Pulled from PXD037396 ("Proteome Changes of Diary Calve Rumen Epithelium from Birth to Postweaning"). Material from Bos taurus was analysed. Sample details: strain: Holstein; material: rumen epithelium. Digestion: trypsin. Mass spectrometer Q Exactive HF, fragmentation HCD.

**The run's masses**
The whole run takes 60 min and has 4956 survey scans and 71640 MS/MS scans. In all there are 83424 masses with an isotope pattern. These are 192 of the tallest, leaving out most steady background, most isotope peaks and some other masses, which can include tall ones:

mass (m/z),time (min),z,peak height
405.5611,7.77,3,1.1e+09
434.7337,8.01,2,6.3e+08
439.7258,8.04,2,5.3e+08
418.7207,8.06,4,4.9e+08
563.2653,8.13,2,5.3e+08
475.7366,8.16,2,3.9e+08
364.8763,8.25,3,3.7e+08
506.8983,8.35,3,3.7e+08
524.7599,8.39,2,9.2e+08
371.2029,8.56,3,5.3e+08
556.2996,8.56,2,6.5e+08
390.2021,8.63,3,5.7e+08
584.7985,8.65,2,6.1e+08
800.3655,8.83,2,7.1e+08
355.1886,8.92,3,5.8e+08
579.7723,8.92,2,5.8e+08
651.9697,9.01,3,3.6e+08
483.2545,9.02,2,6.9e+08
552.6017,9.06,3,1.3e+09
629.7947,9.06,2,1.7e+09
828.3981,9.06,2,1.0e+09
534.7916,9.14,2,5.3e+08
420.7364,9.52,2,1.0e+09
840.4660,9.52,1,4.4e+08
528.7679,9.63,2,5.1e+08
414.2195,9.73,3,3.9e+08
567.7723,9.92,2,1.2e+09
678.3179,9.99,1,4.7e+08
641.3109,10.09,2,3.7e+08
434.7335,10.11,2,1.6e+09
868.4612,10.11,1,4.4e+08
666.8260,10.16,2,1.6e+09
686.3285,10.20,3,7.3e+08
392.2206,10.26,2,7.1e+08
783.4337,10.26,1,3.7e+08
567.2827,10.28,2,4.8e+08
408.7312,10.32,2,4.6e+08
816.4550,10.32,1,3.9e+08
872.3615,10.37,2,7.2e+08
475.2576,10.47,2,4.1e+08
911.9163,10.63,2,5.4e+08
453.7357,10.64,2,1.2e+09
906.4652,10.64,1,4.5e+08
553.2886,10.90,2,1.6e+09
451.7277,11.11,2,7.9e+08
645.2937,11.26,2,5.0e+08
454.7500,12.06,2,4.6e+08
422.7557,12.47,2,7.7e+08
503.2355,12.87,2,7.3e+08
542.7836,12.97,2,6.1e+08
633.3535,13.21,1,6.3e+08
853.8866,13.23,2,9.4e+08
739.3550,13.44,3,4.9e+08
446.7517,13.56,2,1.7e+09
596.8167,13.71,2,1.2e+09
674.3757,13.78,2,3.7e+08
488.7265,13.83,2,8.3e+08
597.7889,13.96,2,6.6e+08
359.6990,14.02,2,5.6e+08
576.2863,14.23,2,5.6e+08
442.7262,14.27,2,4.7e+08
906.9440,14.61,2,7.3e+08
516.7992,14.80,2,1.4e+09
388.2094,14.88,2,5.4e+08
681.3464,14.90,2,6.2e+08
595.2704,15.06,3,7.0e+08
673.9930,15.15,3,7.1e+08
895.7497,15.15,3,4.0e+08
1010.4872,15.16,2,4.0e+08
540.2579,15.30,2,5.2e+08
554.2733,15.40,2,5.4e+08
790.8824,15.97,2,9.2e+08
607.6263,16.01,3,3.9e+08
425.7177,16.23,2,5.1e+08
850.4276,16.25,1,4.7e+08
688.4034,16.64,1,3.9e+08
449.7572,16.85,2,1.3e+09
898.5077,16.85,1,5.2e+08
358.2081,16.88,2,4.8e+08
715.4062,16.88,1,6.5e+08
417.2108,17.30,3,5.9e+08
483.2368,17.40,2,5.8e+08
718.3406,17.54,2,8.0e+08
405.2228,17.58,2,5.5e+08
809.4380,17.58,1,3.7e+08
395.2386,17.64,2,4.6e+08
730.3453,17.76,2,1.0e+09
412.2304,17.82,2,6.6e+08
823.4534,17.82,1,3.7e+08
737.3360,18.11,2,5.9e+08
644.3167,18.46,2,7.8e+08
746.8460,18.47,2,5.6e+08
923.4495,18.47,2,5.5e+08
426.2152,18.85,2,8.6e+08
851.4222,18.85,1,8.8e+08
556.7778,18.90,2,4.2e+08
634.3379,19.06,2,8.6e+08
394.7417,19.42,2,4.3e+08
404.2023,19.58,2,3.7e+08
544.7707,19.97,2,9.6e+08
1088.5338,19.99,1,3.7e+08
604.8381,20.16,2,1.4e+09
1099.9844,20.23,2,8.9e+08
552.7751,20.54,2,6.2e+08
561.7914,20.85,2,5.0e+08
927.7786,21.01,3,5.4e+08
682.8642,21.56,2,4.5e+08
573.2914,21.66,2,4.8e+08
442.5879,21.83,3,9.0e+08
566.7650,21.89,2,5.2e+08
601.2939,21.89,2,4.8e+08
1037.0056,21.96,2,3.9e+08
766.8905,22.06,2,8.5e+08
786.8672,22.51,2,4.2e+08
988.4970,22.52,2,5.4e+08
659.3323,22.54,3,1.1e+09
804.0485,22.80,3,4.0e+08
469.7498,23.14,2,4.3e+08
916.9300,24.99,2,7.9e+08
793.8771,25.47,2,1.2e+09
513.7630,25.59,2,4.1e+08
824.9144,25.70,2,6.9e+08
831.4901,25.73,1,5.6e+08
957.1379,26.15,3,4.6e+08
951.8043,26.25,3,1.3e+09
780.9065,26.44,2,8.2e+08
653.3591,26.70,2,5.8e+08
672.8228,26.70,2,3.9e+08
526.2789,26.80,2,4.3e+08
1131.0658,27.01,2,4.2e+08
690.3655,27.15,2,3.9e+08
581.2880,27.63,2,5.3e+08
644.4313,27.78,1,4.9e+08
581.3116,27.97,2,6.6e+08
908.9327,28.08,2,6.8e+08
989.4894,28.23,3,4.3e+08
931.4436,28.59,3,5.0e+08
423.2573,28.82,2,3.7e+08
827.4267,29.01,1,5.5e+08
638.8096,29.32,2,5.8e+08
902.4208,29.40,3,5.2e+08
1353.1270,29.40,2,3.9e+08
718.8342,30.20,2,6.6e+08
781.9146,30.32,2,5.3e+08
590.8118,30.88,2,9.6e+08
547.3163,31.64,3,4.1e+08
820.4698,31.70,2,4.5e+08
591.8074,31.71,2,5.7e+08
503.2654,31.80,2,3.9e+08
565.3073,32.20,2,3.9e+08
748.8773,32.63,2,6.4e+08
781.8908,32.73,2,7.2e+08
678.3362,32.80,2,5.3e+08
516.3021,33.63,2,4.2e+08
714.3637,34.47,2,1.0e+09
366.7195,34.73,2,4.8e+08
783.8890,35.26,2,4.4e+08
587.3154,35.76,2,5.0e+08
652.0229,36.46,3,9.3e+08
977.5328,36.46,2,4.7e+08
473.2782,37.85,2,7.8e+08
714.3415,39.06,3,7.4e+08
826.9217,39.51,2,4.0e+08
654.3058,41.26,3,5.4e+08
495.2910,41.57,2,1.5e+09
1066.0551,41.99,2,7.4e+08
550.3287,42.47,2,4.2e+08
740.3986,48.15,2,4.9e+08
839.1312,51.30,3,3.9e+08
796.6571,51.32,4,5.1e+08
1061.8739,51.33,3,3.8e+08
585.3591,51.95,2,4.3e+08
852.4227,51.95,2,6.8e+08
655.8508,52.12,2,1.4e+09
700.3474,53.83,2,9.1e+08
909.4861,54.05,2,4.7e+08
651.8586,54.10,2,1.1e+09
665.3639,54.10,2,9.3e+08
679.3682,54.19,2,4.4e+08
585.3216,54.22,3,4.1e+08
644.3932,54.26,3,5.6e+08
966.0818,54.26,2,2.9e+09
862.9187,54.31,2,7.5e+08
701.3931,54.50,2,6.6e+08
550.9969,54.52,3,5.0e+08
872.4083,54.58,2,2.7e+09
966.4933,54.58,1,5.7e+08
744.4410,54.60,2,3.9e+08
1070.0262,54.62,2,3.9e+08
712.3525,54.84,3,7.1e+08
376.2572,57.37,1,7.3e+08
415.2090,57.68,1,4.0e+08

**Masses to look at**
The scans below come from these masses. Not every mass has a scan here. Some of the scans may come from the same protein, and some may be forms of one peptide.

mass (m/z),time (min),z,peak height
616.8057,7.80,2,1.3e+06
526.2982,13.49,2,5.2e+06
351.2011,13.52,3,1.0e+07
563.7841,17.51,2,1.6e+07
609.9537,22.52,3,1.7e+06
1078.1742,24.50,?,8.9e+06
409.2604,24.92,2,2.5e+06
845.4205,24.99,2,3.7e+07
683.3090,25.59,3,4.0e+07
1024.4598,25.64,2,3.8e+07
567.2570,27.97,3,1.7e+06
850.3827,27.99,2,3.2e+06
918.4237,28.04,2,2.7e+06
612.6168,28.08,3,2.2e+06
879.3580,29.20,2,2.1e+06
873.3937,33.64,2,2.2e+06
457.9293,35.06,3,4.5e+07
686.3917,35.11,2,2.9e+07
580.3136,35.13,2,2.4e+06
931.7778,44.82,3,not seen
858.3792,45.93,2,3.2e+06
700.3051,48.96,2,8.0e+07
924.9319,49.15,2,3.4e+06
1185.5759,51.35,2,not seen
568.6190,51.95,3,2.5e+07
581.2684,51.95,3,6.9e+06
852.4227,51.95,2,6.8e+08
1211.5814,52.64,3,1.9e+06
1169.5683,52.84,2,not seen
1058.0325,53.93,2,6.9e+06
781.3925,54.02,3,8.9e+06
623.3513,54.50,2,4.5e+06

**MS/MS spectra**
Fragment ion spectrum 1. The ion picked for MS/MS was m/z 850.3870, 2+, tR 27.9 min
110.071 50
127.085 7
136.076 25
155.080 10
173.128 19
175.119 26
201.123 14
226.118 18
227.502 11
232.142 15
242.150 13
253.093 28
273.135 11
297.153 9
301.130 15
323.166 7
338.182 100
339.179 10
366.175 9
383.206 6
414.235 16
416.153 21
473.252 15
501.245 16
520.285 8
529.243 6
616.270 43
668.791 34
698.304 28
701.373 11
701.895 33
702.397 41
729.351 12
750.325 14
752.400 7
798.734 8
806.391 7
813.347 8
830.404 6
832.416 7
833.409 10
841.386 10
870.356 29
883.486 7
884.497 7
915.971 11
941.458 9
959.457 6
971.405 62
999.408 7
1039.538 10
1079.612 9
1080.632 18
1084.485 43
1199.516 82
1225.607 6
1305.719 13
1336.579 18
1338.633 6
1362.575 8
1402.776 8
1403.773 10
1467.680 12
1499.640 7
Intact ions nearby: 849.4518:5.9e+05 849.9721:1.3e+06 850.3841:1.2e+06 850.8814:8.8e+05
Sequence: SLYHDITGDTSGDYR
How sure: 90%
Not ruled out: n/a
Identified fragments: [(110.071, "immonium H"), (136.076, "immonium Y"), (173.128, "a2"), (175.119, "y1"), (201.123, "b2"), (253.093, "int HD"), (273.135, "int YH-CO"), (301.130, "int YH"), (338.182, "y2"), (366.175, "int HDI"), (416.153, "int YHD"), (473.252, "a4"), (501.245, "b4"), (529.243, "int LYHD"), (616.270, "b5"), (668.791, "y12^2"), (698.304, "y6"), (729.351, "b6"), (750.325, "y13^2"), (813.347, "y7"), (830.404, "b7"), (841.386, "p-H2O^2"), (870.356, "y8"), (971.405, "y9"), (1084.485, "y10"), (1199.516, "y11"), (1336.579, "y12"), (1362.575, "b13"), (1499.640, "y13")]

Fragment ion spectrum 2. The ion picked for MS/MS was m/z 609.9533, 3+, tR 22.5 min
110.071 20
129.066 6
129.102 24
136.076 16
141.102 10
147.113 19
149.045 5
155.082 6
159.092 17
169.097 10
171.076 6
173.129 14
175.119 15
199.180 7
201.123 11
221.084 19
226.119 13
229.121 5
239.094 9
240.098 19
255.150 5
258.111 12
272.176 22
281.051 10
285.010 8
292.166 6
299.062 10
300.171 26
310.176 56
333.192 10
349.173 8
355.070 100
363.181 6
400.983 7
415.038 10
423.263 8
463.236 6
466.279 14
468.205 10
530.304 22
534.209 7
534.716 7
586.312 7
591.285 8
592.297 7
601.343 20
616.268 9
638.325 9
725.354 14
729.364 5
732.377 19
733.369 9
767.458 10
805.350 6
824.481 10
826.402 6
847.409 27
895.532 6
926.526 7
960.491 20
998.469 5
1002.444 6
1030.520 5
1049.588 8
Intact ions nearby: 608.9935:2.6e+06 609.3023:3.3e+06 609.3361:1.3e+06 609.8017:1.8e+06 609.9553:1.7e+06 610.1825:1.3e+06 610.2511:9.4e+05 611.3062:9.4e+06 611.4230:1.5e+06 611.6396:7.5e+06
Relative to scan 1, this peptide measures about 128.08 Da heavier. The peaks in common include that scan's b2, b5 and b6. Moved by the same mass: scan 1's y6 to 826.402 (y7 here).
Sequence: SLYHDITGDTSGDYRK
How sure: 99%
Not ruled out: n/a
Identified fragments: [(110.071, "immonium H"), (129.102, "y1-H2O"), (136.076, "immonium Y"), (147.113, "y1"), (173.129, "a2"), (201.123, "b2"), (363.181, "y6^2"), (466.279, "y3"), (616.268, "b5"), (638.325, "y5"), (725.354, "y6"), (729.364, "b6"), (805.350, "y14-H2O^2"), (826.402, "y7"), (998.469, "y9"), (1002.444, "b9")]

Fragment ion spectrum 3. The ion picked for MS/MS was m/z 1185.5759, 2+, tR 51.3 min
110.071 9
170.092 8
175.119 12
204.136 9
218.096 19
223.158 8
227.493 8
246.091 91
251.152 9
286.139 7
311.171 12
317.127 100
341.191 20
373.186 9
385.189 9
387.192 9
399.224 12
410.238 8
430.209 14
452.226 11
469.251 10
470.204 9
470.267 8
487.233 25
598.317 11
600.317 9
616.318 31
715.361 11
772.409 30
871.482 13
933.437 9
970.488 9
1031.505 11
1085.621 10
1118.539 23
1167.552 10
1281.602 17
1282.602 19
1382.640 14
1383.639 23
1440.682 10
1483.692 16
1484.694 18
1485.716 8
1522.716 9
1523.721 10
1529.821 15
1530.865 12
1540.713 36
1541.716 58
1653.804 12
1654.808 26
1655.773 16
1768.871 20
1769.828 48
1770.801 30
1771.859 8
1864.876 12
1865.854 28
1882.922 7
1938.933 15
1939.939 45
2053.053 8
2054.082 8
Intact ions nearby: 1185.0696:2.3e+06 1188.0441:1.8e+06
Sequence: NM(+15.99)AIGVDLGTTYSC(+57.02)VGVFQHGK
How sure: 90%
Not ruled out: n/a
Identified fragments: [(110.071, "immonium H"), (204.136, "y2"), (286.139, "int DLG"), (317.127, "int C(+57.02)VG"), (341.191, "y3"), (452.226, "y4-NH3"), (469.251, "y4"), (616.318, "y5"), (772.409, "y7"), (871.482, "y8"), (1031.505, "y9"), (1118.539, "y10"), (1281.602, "y11"), (1282.602, "y11 M+1"), (1382.640, "y12"), (1383.639, "y12 M+1"), (1483.692, "y13"), (1484.694, "y13 M+1"), (1522.716, "y14-H2O"), (1523.721, "y14-H2O M+1"), (1540.713, "y14"), (1541.716, "y14 M+1"), (1653.804, "y15")]

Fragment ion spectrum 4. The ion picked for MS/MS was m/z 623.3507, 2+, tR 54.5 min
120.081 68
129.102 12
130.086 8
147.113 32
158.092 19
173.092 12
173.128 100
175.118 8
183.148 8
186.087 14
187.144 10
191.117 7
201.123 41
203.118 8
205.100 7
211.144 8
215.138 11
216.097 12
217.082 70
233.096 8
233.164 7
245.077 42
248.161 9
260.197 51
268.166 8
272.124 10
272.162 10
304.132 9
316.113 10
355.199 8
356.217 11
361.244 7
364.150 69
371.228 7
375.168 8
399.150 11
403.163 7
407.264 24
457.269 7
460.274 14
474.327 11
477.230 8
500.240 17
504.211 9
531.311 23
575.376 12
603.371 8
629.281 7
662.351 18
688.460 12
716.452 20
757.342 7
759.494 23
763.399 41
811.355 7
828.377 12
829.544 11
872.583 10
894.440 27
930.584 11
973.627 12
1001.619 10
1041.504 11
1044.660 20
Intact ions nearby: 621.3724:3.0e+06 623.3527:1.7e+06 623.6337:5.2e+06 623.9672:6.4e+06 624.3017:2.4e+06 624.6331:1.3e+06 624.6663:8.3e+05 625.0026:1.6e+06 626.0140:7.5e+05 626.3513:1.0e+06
Sequence: DEATIIEILTK
How sure: 99%
Not ruled out: n/a
Identified fragments: [(129.102, "y1-H2O"), (130.086, "y1-NH3"), (147.113, "y1"), (217.082, "a2"), (245.077, "b2"), (248.161, "y2"), (316.113, "b3"), (356.217, "int IIE"), (361.244, "y3"), (399.150, "b4-H2O"), (457.269, "int TIIE"), (474.327, "y4"), (603.371, "y5"), (716.452, "y6"), (829.544, "y7"), (930.584, "y8"), (1001.619, "y9")]

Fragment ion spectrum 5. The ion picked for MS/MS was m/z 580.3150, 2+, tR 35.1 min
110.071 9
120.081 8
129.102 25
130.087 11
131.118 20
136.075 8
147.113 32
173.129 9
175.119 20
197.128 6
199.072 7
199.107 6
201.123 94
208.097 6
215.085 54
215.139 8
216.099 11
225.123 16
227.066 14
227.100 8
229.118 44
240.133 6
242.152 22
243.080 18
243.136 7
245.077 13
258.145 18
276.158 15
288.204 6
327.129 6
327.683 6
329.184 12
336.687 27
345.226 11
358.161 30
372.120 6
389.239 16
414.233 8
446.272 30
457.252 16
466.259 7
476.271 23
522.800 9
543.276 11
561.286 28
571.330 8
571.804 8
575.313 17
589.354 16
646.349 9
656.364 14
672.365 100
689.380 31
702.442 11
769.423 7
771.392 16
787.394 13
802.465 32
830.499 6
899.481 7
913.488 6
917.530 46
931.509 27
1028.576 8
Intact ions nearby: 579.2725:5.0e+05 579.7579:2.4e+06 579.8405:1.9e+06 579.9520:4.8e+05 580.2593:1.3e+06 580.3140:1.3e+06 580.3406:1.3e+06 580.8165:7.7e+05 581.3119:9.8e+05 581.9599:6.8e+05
Sequence: DLELKGDIEK
How sure: 99%
Not ruled out: n/a
Identified fragments: [(129.102, "y1-H2O"), (130.087, "y1-NH3"), (147.113, "y1"), (201.123, "a2"), (215.139, "int LE-CO"), (225.123, "int LE-H2O"), (229.118, "b2"), (243.136, "int LE"), (258.145, "y2-H2O"), (276.158, "y2"), (358.161, "b3"), (389.239, "y3"), (414.233, "int LKGD"), (457.252, "y8-H2O^2"), (466.259, "y8^2"), (522.800, "y9^2"), (543.276, "y5-H2O"), (561.286, "y5"), (571.804, "p-NH3^2"), (656.364, "b6"), (689.380, "y6"), (771.392, "b7"), (802.465, "y7"), (931.509, "y8")]

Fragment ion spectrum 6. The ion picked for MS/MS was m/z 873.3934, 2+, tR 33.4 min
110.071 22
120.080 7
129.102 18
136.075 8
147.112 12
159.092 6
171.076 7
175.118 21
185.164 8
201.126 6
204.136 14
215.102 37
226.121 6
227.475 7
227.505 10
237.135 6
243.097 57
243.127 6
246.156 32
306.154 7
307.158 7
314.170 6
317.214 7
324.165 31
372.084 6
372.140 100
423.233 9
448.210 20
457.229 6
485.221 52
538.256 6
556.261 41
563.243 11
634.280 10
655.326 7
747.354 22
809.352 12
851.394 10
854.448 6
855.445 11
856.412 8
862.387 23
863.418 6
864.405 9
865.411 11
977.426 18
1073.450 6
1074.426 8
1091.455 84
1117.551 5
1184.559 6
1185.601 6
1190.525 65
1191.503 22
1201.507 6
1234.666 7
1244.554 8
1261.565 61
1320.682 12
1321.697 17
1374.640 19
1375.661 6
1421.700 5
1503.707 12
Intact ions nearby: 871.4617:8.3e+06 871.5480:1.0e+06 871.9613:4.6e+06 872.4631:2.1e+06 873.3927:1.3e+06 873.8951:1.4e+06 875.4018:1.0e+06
Sequence: (+26.02)-SEELAVNDDLADSDAR
How sure: 85%
Not ruled out: anything else [15%]
Identified fragments: [(175.118, "y1"), (215.102, "a2"), (243.097, "b2"), (246.156, "y2"), (314.170, "int ELA"), (372.140, "b3"), (448.210, "y4"), (457.229, "a4"), (485.221, "b4"), (538.256, "b5-H2O"), (556.261, "b5"), (563.243, "y5"), (634.280, "y6"), (655.326, "b6"), (747.354, "y7"), (862.387, "y8"), (977.426, "y9"), (1073.450, "y10-H2O"), (1074.426, "y10-NH3"), (1091.455, "y10"), (1190.525, "y11"), (1261.565, "y12"), (1374.640, "y13"), (1503.707, "y14")]

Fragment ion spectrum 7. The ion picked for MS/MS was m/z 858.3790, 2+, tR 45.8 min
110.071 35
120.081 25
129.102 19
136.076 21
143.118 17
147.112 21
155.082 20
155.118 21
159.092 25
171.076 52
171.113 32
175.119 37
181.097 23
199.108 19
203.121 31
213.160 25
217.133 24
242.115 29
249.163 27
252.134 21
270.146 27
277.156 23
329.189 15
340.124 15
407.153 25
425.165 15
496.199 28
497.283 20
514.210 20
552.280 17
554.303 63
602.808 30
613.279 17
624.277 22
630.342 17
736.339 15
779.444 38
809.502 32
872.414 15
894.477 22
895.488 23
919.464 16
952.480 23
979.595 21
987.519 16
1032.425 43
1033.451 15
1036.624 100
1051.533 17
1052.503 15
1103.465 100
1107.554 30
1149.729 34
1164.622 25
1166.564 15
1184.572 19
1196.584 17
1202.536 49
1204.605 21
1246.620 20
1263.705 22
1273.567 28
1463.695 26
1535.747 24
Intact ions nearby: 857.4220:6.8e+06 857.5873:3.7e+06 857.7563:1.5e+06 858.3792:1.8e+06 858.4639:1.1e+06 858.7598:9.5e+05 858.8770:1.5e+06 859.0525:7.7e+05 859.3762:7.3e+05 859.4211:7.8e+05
Sequence: EDPTAVAC(+57.02)TFSC(+57.02)VMK
How sure: 99%
Not ruled out: n/a
Identified fragments: [(120.081, "immonium F"), (129.102, "y1-H2O"), (147.112, "y1"), (252.134, "int PTA-H2O"), (270.146, "int PTA"), (425.165, "b4-H2O"), (496.199, "b5-H2O"), (514.210, "b5"), (613.279, "b6"), (624.277, "y5"), (736.339, "y13^2"), (1032.425, "y8"), (1103.465, "y9"), (1202.536, "y10"), (1273.567, "y11")]

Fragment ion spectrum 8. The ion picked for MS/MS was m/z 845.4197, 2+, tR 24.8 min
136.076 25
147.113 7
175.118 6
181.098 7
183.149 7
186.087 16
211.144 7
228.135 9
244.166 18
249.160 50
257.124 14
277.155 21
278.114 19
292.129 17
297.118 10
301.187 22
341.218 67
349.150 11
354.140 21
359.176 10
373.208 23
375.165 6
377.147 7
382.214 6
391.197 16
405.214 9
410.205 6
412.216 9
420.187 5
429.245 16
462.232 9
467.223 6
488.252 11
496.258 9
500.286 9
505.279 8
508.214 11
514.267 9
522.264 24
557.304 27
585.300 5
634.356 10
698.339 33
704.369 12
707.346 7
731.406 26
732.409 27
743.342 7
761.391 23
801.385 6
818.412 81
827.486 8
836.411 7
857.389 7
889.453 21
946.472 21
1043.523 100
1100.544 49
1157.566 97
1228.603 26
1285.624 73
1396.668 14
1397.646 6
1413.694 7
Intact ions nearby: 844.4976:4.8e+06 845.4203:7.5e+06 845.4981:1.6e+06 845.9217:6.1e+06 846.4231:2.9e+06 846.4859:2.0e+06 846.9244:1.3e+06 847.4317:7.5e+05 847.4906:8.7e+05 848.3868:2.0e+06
Sequence: LYQGAGGPGAGGFGAQGPK
How sure: 99%
Not ruled out: n/a
Identified fragments: [(136.076, "immonium Y"), (147.113, "y1"), (186.087, "int QG"), (244.166, "y2"), (249.160, "a2"), (257.124, "int QGA"), (277.155, "b2"), (292.129, "int YQ"), (301.187, "y3"), (349.150, "int YQG"), (405.214, "b3"), (412.216, "y4-NH3"), (420.187, "int YQGA"), (429.245, "y4"), (462.232, "b4"), (500.286, "y5"), (522.264, "y12^2"), (557.304, "y6"), (704.369, "y7"), (707.346, "y17^2"), (761.391, "y8"), (801.385, "b9"), (818.412, "y9"), (836.411, "p-H2O^2"), (889.453, "y10"), (946.472, "y11"), (1043.523, "y12"), (1100.544, "y13"), (1157.566, "y14"), (1228.603, "y15"), (1285.624, "y16"), (1396.668, "y17-NH3"), (1413.694, "y17")]

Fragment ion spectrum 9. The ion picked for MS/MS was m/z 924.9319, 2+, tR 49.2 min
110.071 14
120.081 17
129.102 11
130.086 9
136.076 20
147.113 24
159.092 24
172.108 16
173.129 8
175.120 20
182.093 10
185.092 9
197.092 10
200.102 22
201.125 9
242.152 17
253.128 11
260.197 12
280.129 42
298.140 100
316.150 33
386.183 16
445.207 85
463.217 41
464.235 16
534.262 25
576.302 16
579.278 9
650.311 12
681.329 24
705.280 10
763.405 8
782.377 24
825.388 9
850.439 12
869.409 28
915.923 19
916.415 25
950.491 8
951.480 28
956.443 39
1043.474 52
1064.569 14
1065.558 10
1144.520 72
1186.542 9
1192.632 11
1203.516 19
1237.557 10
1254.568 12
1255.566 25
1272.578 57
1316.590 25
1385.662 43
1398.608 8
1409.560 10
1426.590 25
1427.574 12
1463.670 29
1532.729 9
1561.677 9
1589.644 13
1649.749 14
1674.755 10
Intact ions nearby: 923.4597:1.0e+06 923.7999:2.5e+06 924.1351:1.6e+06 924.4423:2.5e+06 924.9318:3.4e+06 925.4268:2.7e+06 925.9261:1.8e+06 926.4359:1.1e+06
Sequence: QAWFIENEEQEYIK with a sodium ion in place of a proton (+21.982 Da); the site is not settled
How sure: 90%
Not ruled out: n/a
Identified fragments: [(120.081, "immonium F"), (129.102, "y1-H2O"), (130.086, "y1-NH3"), (136.076, "immonium Y"), (147.113, "y1"), (159.092, "immonium W"), (172.108, "a2"), (182.093, "b2-H2O"), (200.102, "b2"), (260.197, "y2"), (386.183, "b3"), (915.923, "p-H2O^2"), (916.415, "p-NH3^2"), (1203.516, "y9"), (1316.590, "y10"), (1409.560, "b11-NH3"), (1426.590, "b11"), (1463.670, "y11"), (1589.644, "b12"), (1649.749, "y12")]

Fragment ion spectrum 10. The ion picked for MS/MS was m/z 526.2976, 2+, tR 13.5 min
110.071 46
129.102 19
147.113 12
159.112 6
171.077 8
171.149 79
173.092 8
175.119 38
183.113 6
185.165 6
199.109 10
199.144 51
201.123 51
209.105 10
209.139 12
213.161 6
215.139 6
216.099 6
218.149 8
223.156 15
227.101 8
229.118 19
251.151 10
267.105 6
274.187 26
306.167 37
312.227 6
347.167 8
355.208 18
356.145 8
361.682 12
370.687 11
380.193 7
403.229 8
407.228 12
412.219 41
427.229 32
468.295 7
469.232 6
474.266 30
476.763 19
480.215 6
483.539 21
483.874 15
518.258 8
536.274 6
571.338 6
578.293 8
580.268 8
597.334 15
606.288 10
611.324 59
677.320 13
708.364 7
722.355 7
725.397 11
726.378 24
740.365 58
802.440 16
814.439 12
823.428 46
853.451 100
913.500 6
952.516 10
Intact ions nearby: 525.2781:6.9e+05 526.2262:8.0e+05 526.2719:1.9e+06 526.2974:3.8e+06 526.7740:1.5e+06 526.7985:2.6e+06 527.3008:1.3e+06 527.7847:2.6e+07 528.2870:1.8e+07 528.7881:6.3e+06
Sequence: VVLEHAEVR
How sure: 99%
Not ruled out: n/a
Identified fragments: [(110.071, "immonium H"), (171.149, "a2"), (175.119, "y1"), (185.165, "int VL-CO"), (199.144, "b2"), (201.123, "int EV-CO"), (209.105, "int HA"), (213.161, "int VL"), (229.118, "int EV"), (274.187, "y2"), (306.167, "y5^2"), (312.227, "b3"), (361.682, "y6-H2O^2"), (370.687, "y6^2"), (380.193, "int LEH"), (403.229, "y3"), (427.229, "y7^2"), (474.266, "y4"), (476.763, "y8^2"), (611.324, "y5"), (722.355, "y6-H2O"), (740.365, "y6"), (853.451, "y7"), (952.516, "y8")]

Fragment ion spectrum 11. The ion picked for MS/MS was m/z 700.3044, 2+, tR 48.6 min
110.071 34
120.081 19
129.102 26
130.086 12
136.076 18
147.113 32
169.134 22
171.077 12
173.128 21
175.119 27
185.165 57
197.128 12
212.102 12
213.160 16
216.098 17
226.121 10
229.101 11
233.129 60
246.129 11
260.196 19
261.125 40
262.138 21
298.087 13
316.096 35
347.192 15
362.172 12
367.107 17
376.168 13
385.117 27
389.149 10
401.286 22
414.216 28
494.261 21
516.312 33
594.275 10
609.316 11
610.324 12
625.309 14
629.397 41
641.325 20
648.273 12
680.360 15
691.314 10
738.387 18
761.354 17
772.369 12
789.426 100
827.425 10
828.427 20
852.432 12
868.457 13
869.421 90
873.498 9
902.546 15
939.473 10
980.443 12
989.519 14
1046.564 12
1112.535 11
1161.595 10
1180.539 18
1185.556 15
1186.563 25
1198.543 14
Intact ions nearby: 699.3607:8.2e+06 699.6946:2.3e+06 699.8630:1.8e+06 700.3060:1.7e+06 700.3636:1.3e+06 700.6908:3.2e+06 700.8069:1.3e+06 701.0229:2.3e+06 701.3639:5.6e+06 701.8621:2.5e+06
Sequence: none found

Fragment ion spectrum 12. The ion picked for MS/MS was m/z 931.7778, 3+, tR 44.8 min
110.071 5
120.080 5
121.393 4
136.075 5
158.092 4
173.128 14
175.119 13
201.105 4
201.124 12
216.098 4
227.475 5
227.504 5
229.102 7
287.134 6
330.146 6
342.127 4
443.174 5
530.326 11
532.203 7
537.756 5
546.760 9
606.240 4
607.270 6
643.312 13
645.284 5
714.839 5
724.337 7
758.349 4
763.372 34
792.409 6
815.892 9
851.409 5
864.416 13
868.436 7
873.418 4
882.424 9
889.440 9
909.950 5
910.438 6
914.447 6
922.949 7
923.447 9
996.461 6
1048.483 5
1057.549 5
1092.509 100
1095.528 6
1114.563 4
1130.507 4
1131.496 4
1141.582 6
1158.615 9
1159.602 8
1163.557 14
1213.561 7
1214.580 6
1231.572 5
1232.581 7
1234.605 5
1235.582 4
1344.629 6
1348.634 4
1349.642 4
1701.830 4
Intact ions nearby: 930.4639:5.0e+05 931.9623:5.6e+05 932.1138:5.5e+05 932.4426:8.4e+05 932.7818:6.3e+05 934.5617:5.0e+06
Sequence: SLSSDPHSATFTLTNAAPMTPSFQER
How sure: 90%
Not ruled out: n/a
Identified fragments: [(110.071, "immonium H"), (120.080, "immonium F"), (158.092, "y1-NH3"), (173.128, "a2"), (175.119, "y1"), (201.105, "int PM-CO"), (201.124, "b2"), (216.098, "int TN"), (229.102, "int PM"), (287.134, "y2-NH3"), (330.146, "int PMT"), (537.756, "y9-H2O^2"), (546.760, "y9^2"), (607.270, "b12-H2O^2"), (724.337, "b7"), (763.372, "y6"), (815.892, "b16^2"), (851.409, "b17^2"), (864.416, "y7"), (1092.509, "y9"), (1095.528, "y20-NH3^2"), (1130.507, "b11"), (1163.557, "y10"), (1213.561, "b12-H2O"), (1231.572, "b12"), (1232.581, "b12 M+1"), (1234.605, "y11"), (1344.629, "b13"), (1348.634, "y12"), (1349.642, "y12 M+1"), (1701.830, "b17")]

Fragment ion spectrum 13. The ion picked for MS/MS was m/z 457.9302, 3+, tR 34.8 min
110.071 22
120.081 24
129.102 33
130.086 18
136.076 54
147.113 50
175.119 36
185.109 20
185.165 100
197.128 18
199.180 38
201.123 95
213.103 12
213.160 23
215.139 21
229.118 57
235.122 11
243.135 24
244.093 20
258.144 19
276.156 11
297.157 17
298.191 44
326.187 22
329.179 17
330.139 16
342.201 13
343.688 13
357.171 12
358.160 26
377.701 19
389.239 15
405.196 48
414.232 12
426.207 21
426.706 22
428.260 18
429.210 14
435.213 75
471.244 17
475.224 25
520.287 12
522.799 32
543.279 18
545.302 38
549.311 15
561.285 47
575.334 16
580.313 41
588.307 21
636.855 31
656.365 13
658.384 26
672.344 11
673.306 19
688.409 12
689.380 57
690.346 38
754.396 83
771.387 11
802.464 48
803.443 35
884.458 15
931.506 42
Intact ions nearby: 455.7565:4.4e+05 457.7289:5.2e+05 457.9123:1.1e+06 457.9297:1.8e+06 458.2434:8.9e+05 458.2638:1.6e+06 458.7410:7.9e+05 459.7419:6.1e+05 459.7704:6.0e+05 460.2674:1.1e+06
Compared with scan 5, the neutral mass is about 212.15 Da heavier. Shared peaks include that scan's y1, y2, y3, y5, y6, y7, y8 and y9^2.
Sequence: VLDLELKGDIEK
How sure: 99%
Not ruled out: n/a
Identified fragments: [(129.102, "y1-H2O"), (130.086, "y1-NH3"), (147.113, "y1"), (185.165, "a2"), (213.160, "b2"), (258.144, "y2-H2O"), (276.156, "y2"), (342.201, "int LDL"), (358.160, "int DLE"), (389.239, "y3"), (414.232, "int LKGD"), (471.244, "int LDLE"), (522.799, "y9^2"), (543.279, "y5-H2O"), (561.285, "y5"), (580.313, "y10^2"), (636.855, "y11^2"), (672.344, "y6-NH3"), (689.380, "y6"), (802.464, "y7"), (931.506, "y8")]

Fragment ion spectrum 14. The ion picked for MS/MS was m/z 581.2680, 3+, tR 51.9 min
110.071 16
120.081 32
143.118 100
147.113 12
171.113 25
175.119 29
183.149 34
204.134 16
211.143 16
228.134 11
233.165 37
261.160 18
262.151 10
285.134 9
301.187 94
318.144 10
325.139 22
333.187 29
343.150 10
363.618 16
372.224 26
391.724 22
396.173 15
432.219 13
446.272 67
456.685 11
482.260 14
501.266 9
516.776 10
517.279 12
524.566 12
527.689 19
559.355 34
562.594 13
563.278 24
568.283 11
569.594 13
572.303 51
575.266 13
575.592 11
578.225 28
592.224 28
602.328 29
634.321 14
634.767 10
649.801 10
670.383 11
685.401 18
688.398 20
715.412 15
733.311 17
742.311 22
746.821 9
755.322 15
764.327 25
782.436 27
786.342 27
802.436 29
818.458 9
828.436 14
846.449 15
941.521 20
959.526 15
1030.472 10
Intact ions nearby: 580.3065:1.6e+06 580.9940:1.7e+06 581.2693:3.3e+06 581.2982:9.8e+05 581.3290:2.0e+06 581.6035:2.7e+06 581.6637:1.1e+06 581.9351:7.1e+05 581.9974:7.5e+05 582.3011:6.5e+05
Sequence: GLGTDEDTLNEILASR and a calcium ion in place of two protons (+37.947 Da), position not fixed by the fragments
How sure: 90%
Not ruled out: n/a
Identified fragments: [(143.118, "a2"), (171.113, "b2"), (175.119, "y1"), (228.134, "b3"), (262.151, "y2"), (333.187, "y3"), (446.272, "y4"), (524.566, "y14^3"), (559.355, "y5"), (575.266, "p-H2O^3"), (575.592, "p-NH3^3"), (649.801, "y11^2"), (670.383, "y6-H2O"), (688.398, "y6"), (786.342, "y14^2"), (802.436, "y7")]

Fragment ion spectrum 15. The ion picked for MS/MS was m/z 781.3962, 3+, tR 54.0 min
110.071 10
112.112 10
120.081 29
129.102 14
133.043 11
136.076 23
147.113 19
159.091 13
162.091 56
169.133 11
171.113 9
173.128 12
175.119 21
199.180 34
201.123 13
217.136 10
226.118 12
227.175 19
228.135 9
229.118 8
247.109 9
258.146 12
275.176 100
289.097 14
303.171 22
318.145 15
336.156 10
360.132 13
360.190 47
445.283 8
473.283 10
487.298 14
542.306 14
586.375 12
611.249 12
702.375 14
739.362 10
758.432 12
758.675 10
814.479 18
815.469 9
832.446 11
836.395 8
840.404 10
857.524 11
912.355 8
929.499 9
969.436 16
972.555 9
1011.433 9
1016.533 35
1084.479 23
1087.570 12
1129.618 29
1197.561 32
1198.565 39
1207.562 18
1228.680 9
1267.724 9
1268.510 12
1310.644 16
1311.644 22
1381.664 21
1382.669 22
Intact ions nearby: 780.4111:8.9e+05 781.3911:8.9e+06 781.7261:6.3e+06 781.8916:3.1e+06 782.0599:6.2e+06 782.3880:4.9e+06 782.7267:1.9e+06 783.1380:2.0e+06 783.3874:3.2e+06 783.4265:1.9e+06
Sequence: (+26.02)-LYGISLC(+57.02)QAILDETKGDYEK
How sure: 90%
Not ruled out: n/a
Identified fragments: [(112.112, "a1"), (129.102, "y1-H2O"), (133.043, "immonium C(cam)"), (136.076, "immonium Y"), (147.113, "y1"), (258.146, "y2-H2O"), (275.176, "a2"), (303.171, "b2"), (360.132, "int C(+57.02)QA"), (360.190, "b3"), (739.362, "y6"), (840.404, "y7"), (1084.479, "y9"), (1197.561, "y10"), (1198.565, "y10 M+1"), (1310.644, "y11"), (1311.644, "y11 M+1"), (1381.664, "y12"), (1382.669, "y12 M+1")]

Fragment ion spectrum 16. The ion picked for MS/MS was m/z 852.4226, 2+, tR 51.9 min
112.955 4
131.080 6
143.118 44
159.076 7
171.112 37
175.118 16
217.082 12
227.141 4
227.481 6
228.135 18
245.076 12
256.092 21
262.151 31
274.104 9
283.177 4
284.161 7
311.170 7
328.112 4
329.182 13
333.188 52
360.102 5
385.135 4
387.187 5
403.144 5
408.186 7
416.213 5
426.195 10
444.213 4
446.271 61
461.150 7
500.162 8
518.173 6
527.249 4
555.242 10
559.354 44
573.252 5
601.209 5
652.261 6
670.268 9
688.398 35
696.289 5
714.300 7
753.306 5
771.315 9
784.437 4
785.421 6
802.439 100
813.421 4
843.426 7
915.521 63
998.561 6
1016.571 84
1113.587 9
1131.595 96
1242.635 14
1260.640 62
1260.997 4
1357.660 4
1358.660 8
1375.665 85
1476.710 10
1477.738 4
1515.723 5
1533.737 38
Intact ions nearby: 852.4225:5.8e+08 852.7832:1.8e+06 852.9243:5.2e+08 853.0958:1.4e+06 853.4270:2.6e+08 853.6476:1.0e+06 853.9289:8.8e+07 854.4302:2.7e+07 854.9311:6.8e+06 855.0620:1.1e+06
Relative to scan 14, the neutral mass is about 37.95 Da lighter. Shared peaks include scan 14's b3, y1, y2, y3, y4, y5, y6 and y7.
Sequence: GLGTDEDTLNEILASR
How sure: 99%
Not ruled out: n/a
Identified fragments: [(131.080, "int GT-CO"), (143.118, "a2"), (159.076, "int GT"), (171.112, "b2"), (175.118, "y1"), (217.082, "int TD"), (228.135, "b3"), (245.076, "int DE"), (256.092, "int GTD-H2O"), (262.151, "y2"), (274.104, "int GTD"), (311.170, "b4-H2O"), (329.182, "b4"), (333.188, "y3"), (360.102, "int DED"), (387.187, "int LGTD"), (403.144, "int GTDE"), (416.213, "a5"), (426.195, "b5-H2O"), (444.213, "b5"), (446.271, "y4"), (461.150, "int TDED"), (555.242, "b6-H2O"), (559.354, "y5"), (573.252, "b6"), (670.268, "b7-H2O"), (688.398, "y6"), (771.315, "b8-H2O"), (784.437, "y7-H2O"), (785.421, "y7-NH3"), (802.439, "y7"), (843.426, "p-H2O^2"), (915.521, "y8"), (998.561, "y9-H2O"), (1016.571, "y9"), (1113.587, "y10-H2O"), (1131.595, "y10"), (1242.635, "y11-H2O"), (1260.640, "y11"), (1357.660, "y12-H2O"), (1375.665, "y12"), (1476.710, "y13"), (1515.723, "y14-H2O"), (1533.737, "y14")]

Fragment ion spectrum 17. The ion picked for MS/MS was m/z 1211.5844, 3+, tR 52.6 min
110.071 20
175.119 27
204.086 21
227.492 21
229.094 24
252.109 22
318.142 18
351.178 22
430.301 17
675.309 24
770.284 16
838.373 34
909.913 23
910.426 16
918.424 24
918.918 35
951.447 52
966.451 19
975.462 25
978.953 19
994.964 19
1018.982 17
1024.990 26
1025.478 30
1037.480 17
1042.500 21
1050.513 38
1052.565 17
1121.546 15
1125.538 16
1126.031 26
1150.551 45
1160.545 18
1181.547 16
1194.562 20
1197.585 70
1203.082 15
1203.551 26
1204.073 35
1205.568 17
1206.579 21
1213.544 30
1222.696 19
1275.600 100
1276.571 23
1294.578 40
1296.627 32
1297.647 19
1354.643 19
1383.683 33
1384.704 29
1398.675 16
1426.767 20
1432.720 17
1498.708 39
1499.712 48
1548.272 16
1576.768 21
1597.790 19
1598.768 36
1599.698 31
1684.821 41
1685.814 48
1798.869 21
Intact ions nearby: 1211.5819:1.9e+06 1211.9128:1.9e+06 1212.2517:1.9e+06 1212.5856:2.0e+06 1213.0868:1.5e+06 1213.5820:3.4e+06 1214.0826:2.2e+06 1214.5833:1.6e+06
Sequence: EC(+57.02)LHDDSRPALPSTQQLSVDSVFVLYNQEER
How sure: 90%
Not ruled out: n/a
Identified fragments: [(110.071, "immonium H"), (175.119, "y1"), (675.309, "y5"), (770.284, "b6"), (838.373, "y6"), (909.913, "b16-NH3^2"), (918.424, "b16^2"), (918.918, "b16^2 M+1"), (951.447, "y7"), (966.451, "b17-NH3^2"), (1018.982, "y17-NH3^2"), (1050.513, "y8"), (1121.546, "y19^2"), (1125.538, "b20^2"), (1126.031, "b20^2 M+1"), (1160.545, "b21-NH3^2"), (1197.585, "y9"), (1205.568, "p-H2O^3"), (1276.571, "b11-H2O"), (1294.578, "b11"), (1383.683, "y11"), (1498.708, "y12"), (1499.712, "y12 M+1"), (1597.790, "y13"), (1684.821, "y14"), (1685.814, "y14 M+1")]

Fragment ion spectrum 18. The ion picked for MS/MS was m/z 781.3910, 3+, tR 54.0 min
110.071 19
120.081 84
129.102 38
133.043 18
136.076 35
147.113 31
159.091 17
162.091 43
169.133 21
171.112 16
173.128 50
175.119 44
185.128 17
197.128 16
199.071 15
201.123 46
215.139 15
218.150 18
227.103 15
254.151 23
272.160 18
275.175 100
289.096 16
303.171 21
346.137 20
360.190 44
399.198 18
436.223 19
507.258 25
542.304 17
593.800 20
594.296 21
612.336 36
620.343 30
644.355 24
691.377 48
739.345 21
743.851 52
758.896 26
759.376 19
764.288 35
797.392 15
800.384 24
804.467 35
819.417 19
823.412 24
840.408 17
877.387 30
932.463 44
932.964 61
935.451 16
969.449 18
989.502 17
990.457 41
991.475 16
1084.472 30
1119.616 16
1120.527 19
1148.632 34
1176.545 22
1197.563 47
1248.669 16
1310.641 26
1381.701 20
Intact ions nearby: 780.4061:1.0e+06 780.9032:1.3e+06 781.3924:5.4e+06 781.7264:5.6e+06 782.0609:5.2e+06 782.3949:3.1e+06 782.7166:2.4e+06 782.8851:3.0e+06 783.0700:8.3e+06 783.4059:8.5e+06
The same precursor as scan 15 and at about the same time. Shared peaks include that scan's b2, b3, y1, y7, y9, y10 and y11.
Sequence: (+26.02)-LYGISLC(+57.02)QAILDETKGDYEK
How sure: 85%
Not ruled out: anything else [15%]
Identified fragments: [(129.102, "y1-H2O"), (133.043, "immonium C(cam)"), (136.076, "immonium Y"), (147.113, "y1"), (275.175, "a2"), (303.171, "b2"), (360.190, "b3"), (542.304, "b5-H2O"), (840.408, "y7"), (935.451, "y16^2"), (969.449, "y8"), (1084.472, "y9"), (1197.563, "y10"), (1310.641, "y11"), (1381.701, "y12")]

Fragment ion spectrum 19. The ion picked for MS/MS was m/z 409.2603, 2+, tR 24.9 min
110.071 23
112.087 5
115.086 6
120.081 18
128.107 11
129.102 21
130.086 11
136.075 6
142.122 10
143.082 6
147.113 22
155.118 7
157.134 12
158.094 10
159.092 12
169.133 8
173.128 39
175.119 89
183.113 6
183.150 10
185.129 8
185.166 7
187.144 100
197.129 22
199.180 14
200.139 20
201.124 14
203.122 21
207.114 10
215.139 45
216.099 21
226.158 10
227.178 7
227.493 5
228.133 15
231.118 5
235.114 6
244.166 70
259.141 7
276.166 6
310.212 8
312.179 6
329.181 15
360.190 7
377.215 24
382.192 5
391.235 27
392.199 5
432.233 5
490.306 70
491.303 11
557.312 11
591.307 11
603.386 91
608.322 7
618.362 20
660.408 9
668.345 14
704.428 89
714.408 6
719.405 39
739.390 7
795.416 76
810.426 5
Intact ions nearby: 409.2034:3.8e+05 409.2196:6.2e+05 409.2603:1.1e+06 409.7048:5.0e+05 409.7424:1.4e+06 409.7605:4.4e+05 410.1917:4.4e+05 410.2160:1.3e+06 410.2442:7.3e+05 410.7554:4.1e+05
Sequence: ITILTTR
How sure: 99%
Not ruled out: n/a
Identified fragments: [(112.087, "immonium R-NH3"), (158.094, "y1-NH3"), (175.119, "y1"), (187.144, "a2"), (197.129, "b2-H2O"), (215.139, "b2"), (259.141, "y2-NH3"), (276.166, "y2"), (310.212, "b3-H2O"), (360.190, "y3-NH3"), (377.215, "y3"), (490.306, "y4"), (603.386, "y5"), (704.428, "y6")]

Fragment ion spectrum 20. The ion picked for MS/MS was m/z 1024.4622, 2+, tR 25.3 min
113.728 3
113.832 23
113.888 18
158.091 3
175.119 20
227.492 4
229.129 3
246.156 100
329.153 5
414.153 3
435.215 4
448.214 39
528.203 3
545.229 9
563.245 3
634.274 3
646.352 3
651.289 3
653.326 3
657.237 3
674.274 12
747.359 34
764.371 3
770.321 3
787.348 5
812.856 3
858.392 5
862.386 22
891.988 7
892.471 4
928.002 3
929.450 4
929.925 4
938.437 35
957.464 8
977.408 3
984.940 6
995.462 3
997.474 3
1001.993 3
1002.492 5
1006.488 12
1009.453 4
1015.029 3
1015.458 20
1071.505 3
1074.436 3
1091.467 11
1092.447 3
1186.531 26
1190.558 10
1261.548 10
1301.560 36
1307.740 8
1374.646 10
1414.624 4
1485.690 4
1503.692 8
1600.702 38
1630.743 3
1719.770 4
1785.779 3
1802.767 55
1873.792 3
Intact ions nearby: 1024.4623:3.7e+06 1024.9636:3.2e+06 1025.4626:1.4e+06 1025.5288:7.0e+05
Relative to scan 6, the neutral mass is about 302.14 Da heavier. The peaks in common include that scan's y6, y7, y8, y9, y10, y12, y13 and y14. Shifted by that mass: scan 6's b2 to 545.229 (b5 here), b3 to 674.274 (b6 here), b4 to 787.348 (b7 here), b5 to 858.392 (b8 here), b6 to 957.464 (b9 here).
Sequence: GDRSEELAVNDDLADSDAR
How sure: 99%
Not ruled out: n/a
Identified fragments: [(158.091, "y1-NH3"), (175.119, "y1"), (229.129, "y2-NH3"), (246.156, "y2"), (329.153, "b3"), (448.214, "y4"), (528.203, "b5-NH3"), (545.229, "b5"), (563.245, "y5"), (634.274, "y6"), (651.289, "b12^2"), (657.237, "b6-NH3"), (674.274, "b6"), (747.359, "y7"), (770.321, "b7-NH3"), (787.348, "b7"), (858.392, "b8"), (862.386, "y8"), (929.925, "y17-NH3^2"), (938.437, "y17^2"), (957.464, "b9"), (977.408, "y9"), (1015.458, "p-H2O^2"), (1071.505, "b10"), (1074.436, "y10-NH3"), (1091.467, "y10"), (1186.531, "b11"), (1261.548, "y12"), (1301.560, "b12"), (1374.646, "y13"), (1414.624, "b13"), (1485.690, "b14"), (1503.692, "y14"), (1600.702, "b15"), (1719.770, "y16"), (1802.767, "b17"), (1873.792, "b18")]

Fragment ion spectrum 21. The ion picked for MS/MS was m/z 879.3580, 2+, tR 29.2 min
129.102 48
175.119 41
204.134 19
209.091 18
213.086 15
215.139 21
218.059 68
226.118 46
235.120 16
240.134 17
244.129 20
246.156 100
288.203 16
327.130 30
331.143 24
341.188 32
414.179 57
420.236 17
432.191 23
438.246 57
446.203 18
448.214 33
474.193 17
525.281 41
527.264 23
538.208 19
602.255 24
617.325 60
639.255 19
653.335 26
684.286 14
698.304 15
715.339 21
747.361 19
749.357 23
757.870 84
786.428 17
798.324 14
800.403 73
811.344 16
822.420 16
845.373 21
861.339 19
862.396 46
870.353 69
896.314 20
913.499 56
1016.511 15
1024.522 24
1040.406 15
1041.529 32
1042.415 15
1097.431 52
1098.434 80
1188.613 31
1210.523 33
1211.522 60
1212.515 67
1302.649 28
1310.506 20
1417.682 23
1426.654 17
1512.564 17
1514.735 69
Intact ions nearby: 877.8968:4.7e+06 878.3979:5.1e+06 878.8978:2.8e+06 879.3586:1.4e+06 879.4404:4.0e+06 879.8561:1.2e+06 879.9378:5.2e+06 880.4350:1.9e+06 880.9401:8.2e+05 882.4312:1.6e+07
Sequence: SEELAVNDDLADSDAR + a calcium ion in place of two protons (+37.947 Da) (site open)
How sure: 25%
Not ruled out: anything else [75%]
Identified fragments: [(175.119, "y1"), (246.156, "y2"), (448.214, "y4"), (747.361, "y7"), (862.396, "y8"), (870.353, "p-H2O^2"), (1310.506, "b12"), (1512.564, "b14")]

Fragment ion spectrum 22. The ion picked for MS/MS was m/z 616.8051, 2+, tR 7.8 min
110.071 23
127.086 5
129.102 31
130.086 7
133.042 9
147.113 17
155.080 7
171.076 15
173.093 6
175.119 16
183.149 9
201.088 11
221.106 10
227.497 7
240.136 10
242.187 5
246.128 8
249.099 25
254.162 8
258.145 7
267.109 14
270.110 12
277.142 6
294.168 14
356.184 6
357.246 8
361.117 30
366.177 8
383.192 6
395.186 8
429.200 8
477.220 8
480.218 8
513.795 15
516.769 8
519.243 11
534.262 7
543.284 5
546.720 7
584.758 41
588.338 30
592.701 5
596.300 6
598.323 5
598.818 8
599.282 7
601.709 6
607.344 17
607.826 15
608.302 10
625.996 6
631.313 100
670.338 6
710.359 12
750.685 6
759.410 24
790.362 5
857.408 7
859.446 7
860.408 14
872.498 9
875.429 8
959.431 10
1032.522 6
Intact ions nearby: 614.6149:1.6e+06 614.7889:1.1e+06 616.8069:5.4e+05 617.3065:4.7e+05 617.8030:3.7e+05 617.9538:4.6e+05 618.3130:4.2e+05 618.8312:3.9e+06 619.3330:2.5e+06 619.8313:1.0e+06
Sequence: AEC(+57.02)LKPGQSSR
How sure: 99%
Not ruled out: n/a
Identified fragments: [(133.042, "immonium C(cam)"), (173.093, "a2"), (175.119, "y1"), (201.088, "b2"), (361.117, "b3"), (477.220, "b9-H2O^2"), (516.769, "y9^2"), (534.262, "y5"), (608.302, "p-NH3^2"), (631.313, "y6"), (759.410, "y7"), (872.498, "y8"), (1032.522, "y9")]

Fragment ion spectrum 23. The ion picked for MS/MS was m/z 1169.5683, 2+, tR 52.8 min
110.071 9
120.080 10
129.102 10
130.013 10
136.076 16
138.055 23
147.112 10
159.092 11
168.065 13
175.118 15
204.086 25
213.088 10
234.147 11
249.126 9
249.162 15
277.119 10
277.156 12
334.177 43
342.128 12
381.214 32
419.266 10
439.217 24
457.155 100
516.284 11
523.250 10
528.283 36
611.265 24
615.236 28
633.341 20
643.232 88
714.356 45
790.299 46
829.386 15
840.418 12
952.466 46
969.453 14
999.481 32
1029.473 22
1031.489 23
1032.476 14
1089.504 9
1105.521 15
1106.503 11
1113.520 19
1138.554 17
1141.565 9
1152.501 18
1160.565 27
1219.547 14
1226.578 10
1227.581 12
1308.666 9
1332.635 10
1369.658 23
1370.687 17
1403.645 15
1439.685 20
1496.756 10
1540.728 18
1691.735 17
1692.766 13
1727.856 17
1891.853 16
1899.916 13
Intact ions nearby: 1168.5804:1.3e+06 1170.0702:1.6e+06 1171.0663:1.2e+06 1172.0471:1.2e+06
Relative to scan 18, the neutral mass is about 4.03 Da lighter. Shared peaks include that scan's y1, y7 and y8.
Sequence: LYGISLC(+57.02)QAILDETKGDYEK and a sodium ion in place of a proton (+21.982 Da), position not fixed by the fragments
How sure: 90%
Not ruled out: n/a
Identified fragments: [(129.102, "y1-H2O"), (136.076, "immonium Y"), (147.112, "y1"), (249.162, "a2"), (277.156, "b2"), (334.177, "b3"), (439.217, "y3"), (516.284, "b5-H2O"), (611.265, "y5"), (840.418, "y7"), (969.453, "y8"), (1031.489, "y18^2"), (1160.565, "p-H2O^2"), (1219.547, "y10"), (1332.635, "y11"), (1369.658, "b12"), (1403.645, "y12"), (1691.735, "y14"), (1727.856, "b15"), (1891.853, "y16"), (1899.916, "b17")]

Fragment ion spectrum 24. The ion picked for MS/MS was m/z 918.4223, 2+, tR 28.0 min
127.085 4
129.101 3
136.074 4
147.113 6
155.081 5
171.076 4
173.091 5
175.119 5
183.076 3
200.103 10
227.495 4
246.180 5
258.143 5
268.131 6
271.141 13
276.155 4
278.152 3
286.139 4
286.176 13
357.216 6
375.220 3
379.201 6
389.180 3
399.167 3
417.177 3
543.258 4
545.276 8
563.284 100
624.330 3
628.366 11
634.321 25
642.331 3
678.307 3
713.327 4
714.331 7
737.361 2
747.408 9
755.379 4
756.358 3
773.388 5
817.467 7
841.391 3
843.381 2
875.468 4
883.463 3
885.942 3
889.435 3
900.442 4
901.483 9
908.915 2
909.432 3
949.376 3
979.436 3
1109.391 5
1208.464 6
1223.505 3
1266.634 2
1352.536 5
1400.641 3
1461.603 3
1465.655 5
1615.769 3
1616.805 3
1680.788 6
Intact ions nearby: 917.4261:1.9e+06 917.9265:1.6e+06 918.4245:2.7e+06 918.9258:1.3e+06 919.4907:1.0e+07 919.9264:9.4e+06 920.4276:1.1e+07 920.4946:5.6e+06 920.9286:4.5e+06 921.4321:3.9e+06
Sequence: SGYQGDGFHC(+57.02)VPGVVEK
How sure: 90%
Not ruled out: n/a
Identified fragments: [(129.101, "y1-H2O"), (136.074, "immonium Y"), (147.113, "y1"), (258.143, "y2-H2O"), (276.155, "y2"), (357.216, "y3-H2O"), (375.220, "y3"), (628.366, "y6"), (756.358, "y14-NH3^2"), (909.432, "p-H2O^2"), (949.376, "b9"), (1109.391, "b10"), (1208.464, "b11"), (1400.641, "y13"), (1461.603, "b14")]

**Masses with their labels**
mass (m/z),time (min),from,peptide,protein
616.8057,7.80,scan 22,AEC(+57.02)LKPGQSSR,NID1
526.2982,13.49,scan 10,VVLEHAEVR,COPG1
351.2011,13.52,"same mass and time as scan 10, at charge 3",VVLEHAEVR,COPG1
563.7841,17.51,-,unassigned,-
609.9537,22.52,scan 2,SLYHDITGDTSGDYRK,ANXA11
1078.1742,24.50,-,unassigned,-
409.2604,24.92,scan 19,ITILTTR,ANXA1
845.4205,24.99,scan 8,LYQGAGGPGAGGFGAQGPK,HSPA1A (or a close relative)
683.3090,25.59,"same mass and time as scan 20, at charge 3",GDRSEELAVNDDLADSDAR,ANXA1
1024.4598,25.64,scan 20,GDRSEELAVNDDLADSDAR,ANXA1
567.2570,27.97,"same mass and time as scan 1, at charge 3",SLYHDITGDTSGDYR,ANXA11
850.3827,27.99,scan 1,SLYHDITGDTSGDYR,ANXA11
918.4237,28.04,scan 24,SGYQGDGFHC(+57.02)VPGVVEK,NID1
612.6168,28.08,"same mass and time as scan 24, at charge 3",SGYQGDGFHC(+57.02)VPGVVEK,NID1
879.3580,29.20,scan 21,"SEELAVNDDLADSDAR and a calcium ion in place of two protons (+37.947 Da), position not fixed by the fragments (only a guess)","ANXA1, if the peptide is right"
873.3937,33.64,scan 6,(+26.02)-SEELAVNDDLADSDAR,ANXA1
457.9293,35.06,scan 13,VLDLELKGDIEK,ANXA1
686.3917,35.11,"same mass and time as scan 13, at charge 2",VLDLELKGDIEK,ANXA1
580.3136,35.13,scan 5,DLELKGDIEK,ANXA1
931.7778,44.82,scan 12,SLSSDPHSATFTLTNAAPMTPSFQER,ENDOD1
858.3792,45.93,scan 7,EDPTAVAC(+57.02)TFSC(+57.02)VMK,COPG1
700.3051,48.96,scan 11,unassigned,-
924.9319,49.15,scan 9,"QAWFIENEEQEYIK, carrying a sodium ion in place of a proton (+21.982 Da) at an undetermined site",ANXA1
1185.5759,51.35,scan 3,NM(+15.99)AIGVDLGTTYSC(+57.02)VGVFQHGK,a variant or close relative of HSPA1A
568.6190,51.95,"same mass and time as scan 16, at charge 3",GLGTDEDTLNEILASR,ANXA1
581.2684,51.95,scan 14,GLGTDEDTLNEILASR + a calcium ion in place of two protons (+37.947 Da) (site open),ANXA1
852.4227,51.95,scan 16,GLGTDEDTLNEILASR,ANXA1
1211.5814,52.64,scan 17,EC(+57.02)LHDDSRPALPSTQQLSVDSVFVLYNQEER,NID1
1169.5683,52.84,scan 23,LYGISLC(+57.02)QAILDETKGDYEK with a sodium ion in place of a proton (+21.982 Da); the site is not settled,ANXA1
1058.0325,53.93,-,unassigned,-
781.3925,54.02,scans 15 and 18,(+26.02)-LYGISLC(+57.02)QAILDETKGDYEK,ANXA1
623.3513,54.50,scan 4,DEATIIEILTK,ANXA1

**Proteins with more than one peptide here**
- Scans 1 and 2: 2 peptides of Annexin A11 (ANXA11, P27214). These scans cover residues 478-493 of its 503 residues.
- Scans 3 and 8: 2 peptides of Heat shock 70 kDa protein 1A (HSPA1A, Q27975) or of its close relatives.
- Scans 4, 5, 6, 9, 13, 14, 15, 16, 18, 19, 20 and 23: 9 peptides of Annexin A1 (ANXA1, P46193). These scans cover residues 10-23, 61-71, 129-144, 186-204, 222-228, 251-262 and 318-337 of its 346 residues. Scan 21 may belong here too.
- Scans 7 and 10: 2 peptides of Coatomer subunit gamma-1 (COPG1, P53620). These scans cover residues 480-488 and 715-729 of its 874 residues.
- Scans 17, 22 and 24: 3 peptides of Nidogen-1 (NID1, A6QNS6). These scans cover residues 614-644, 827-843 and 1127-1137 of its 1241 residues.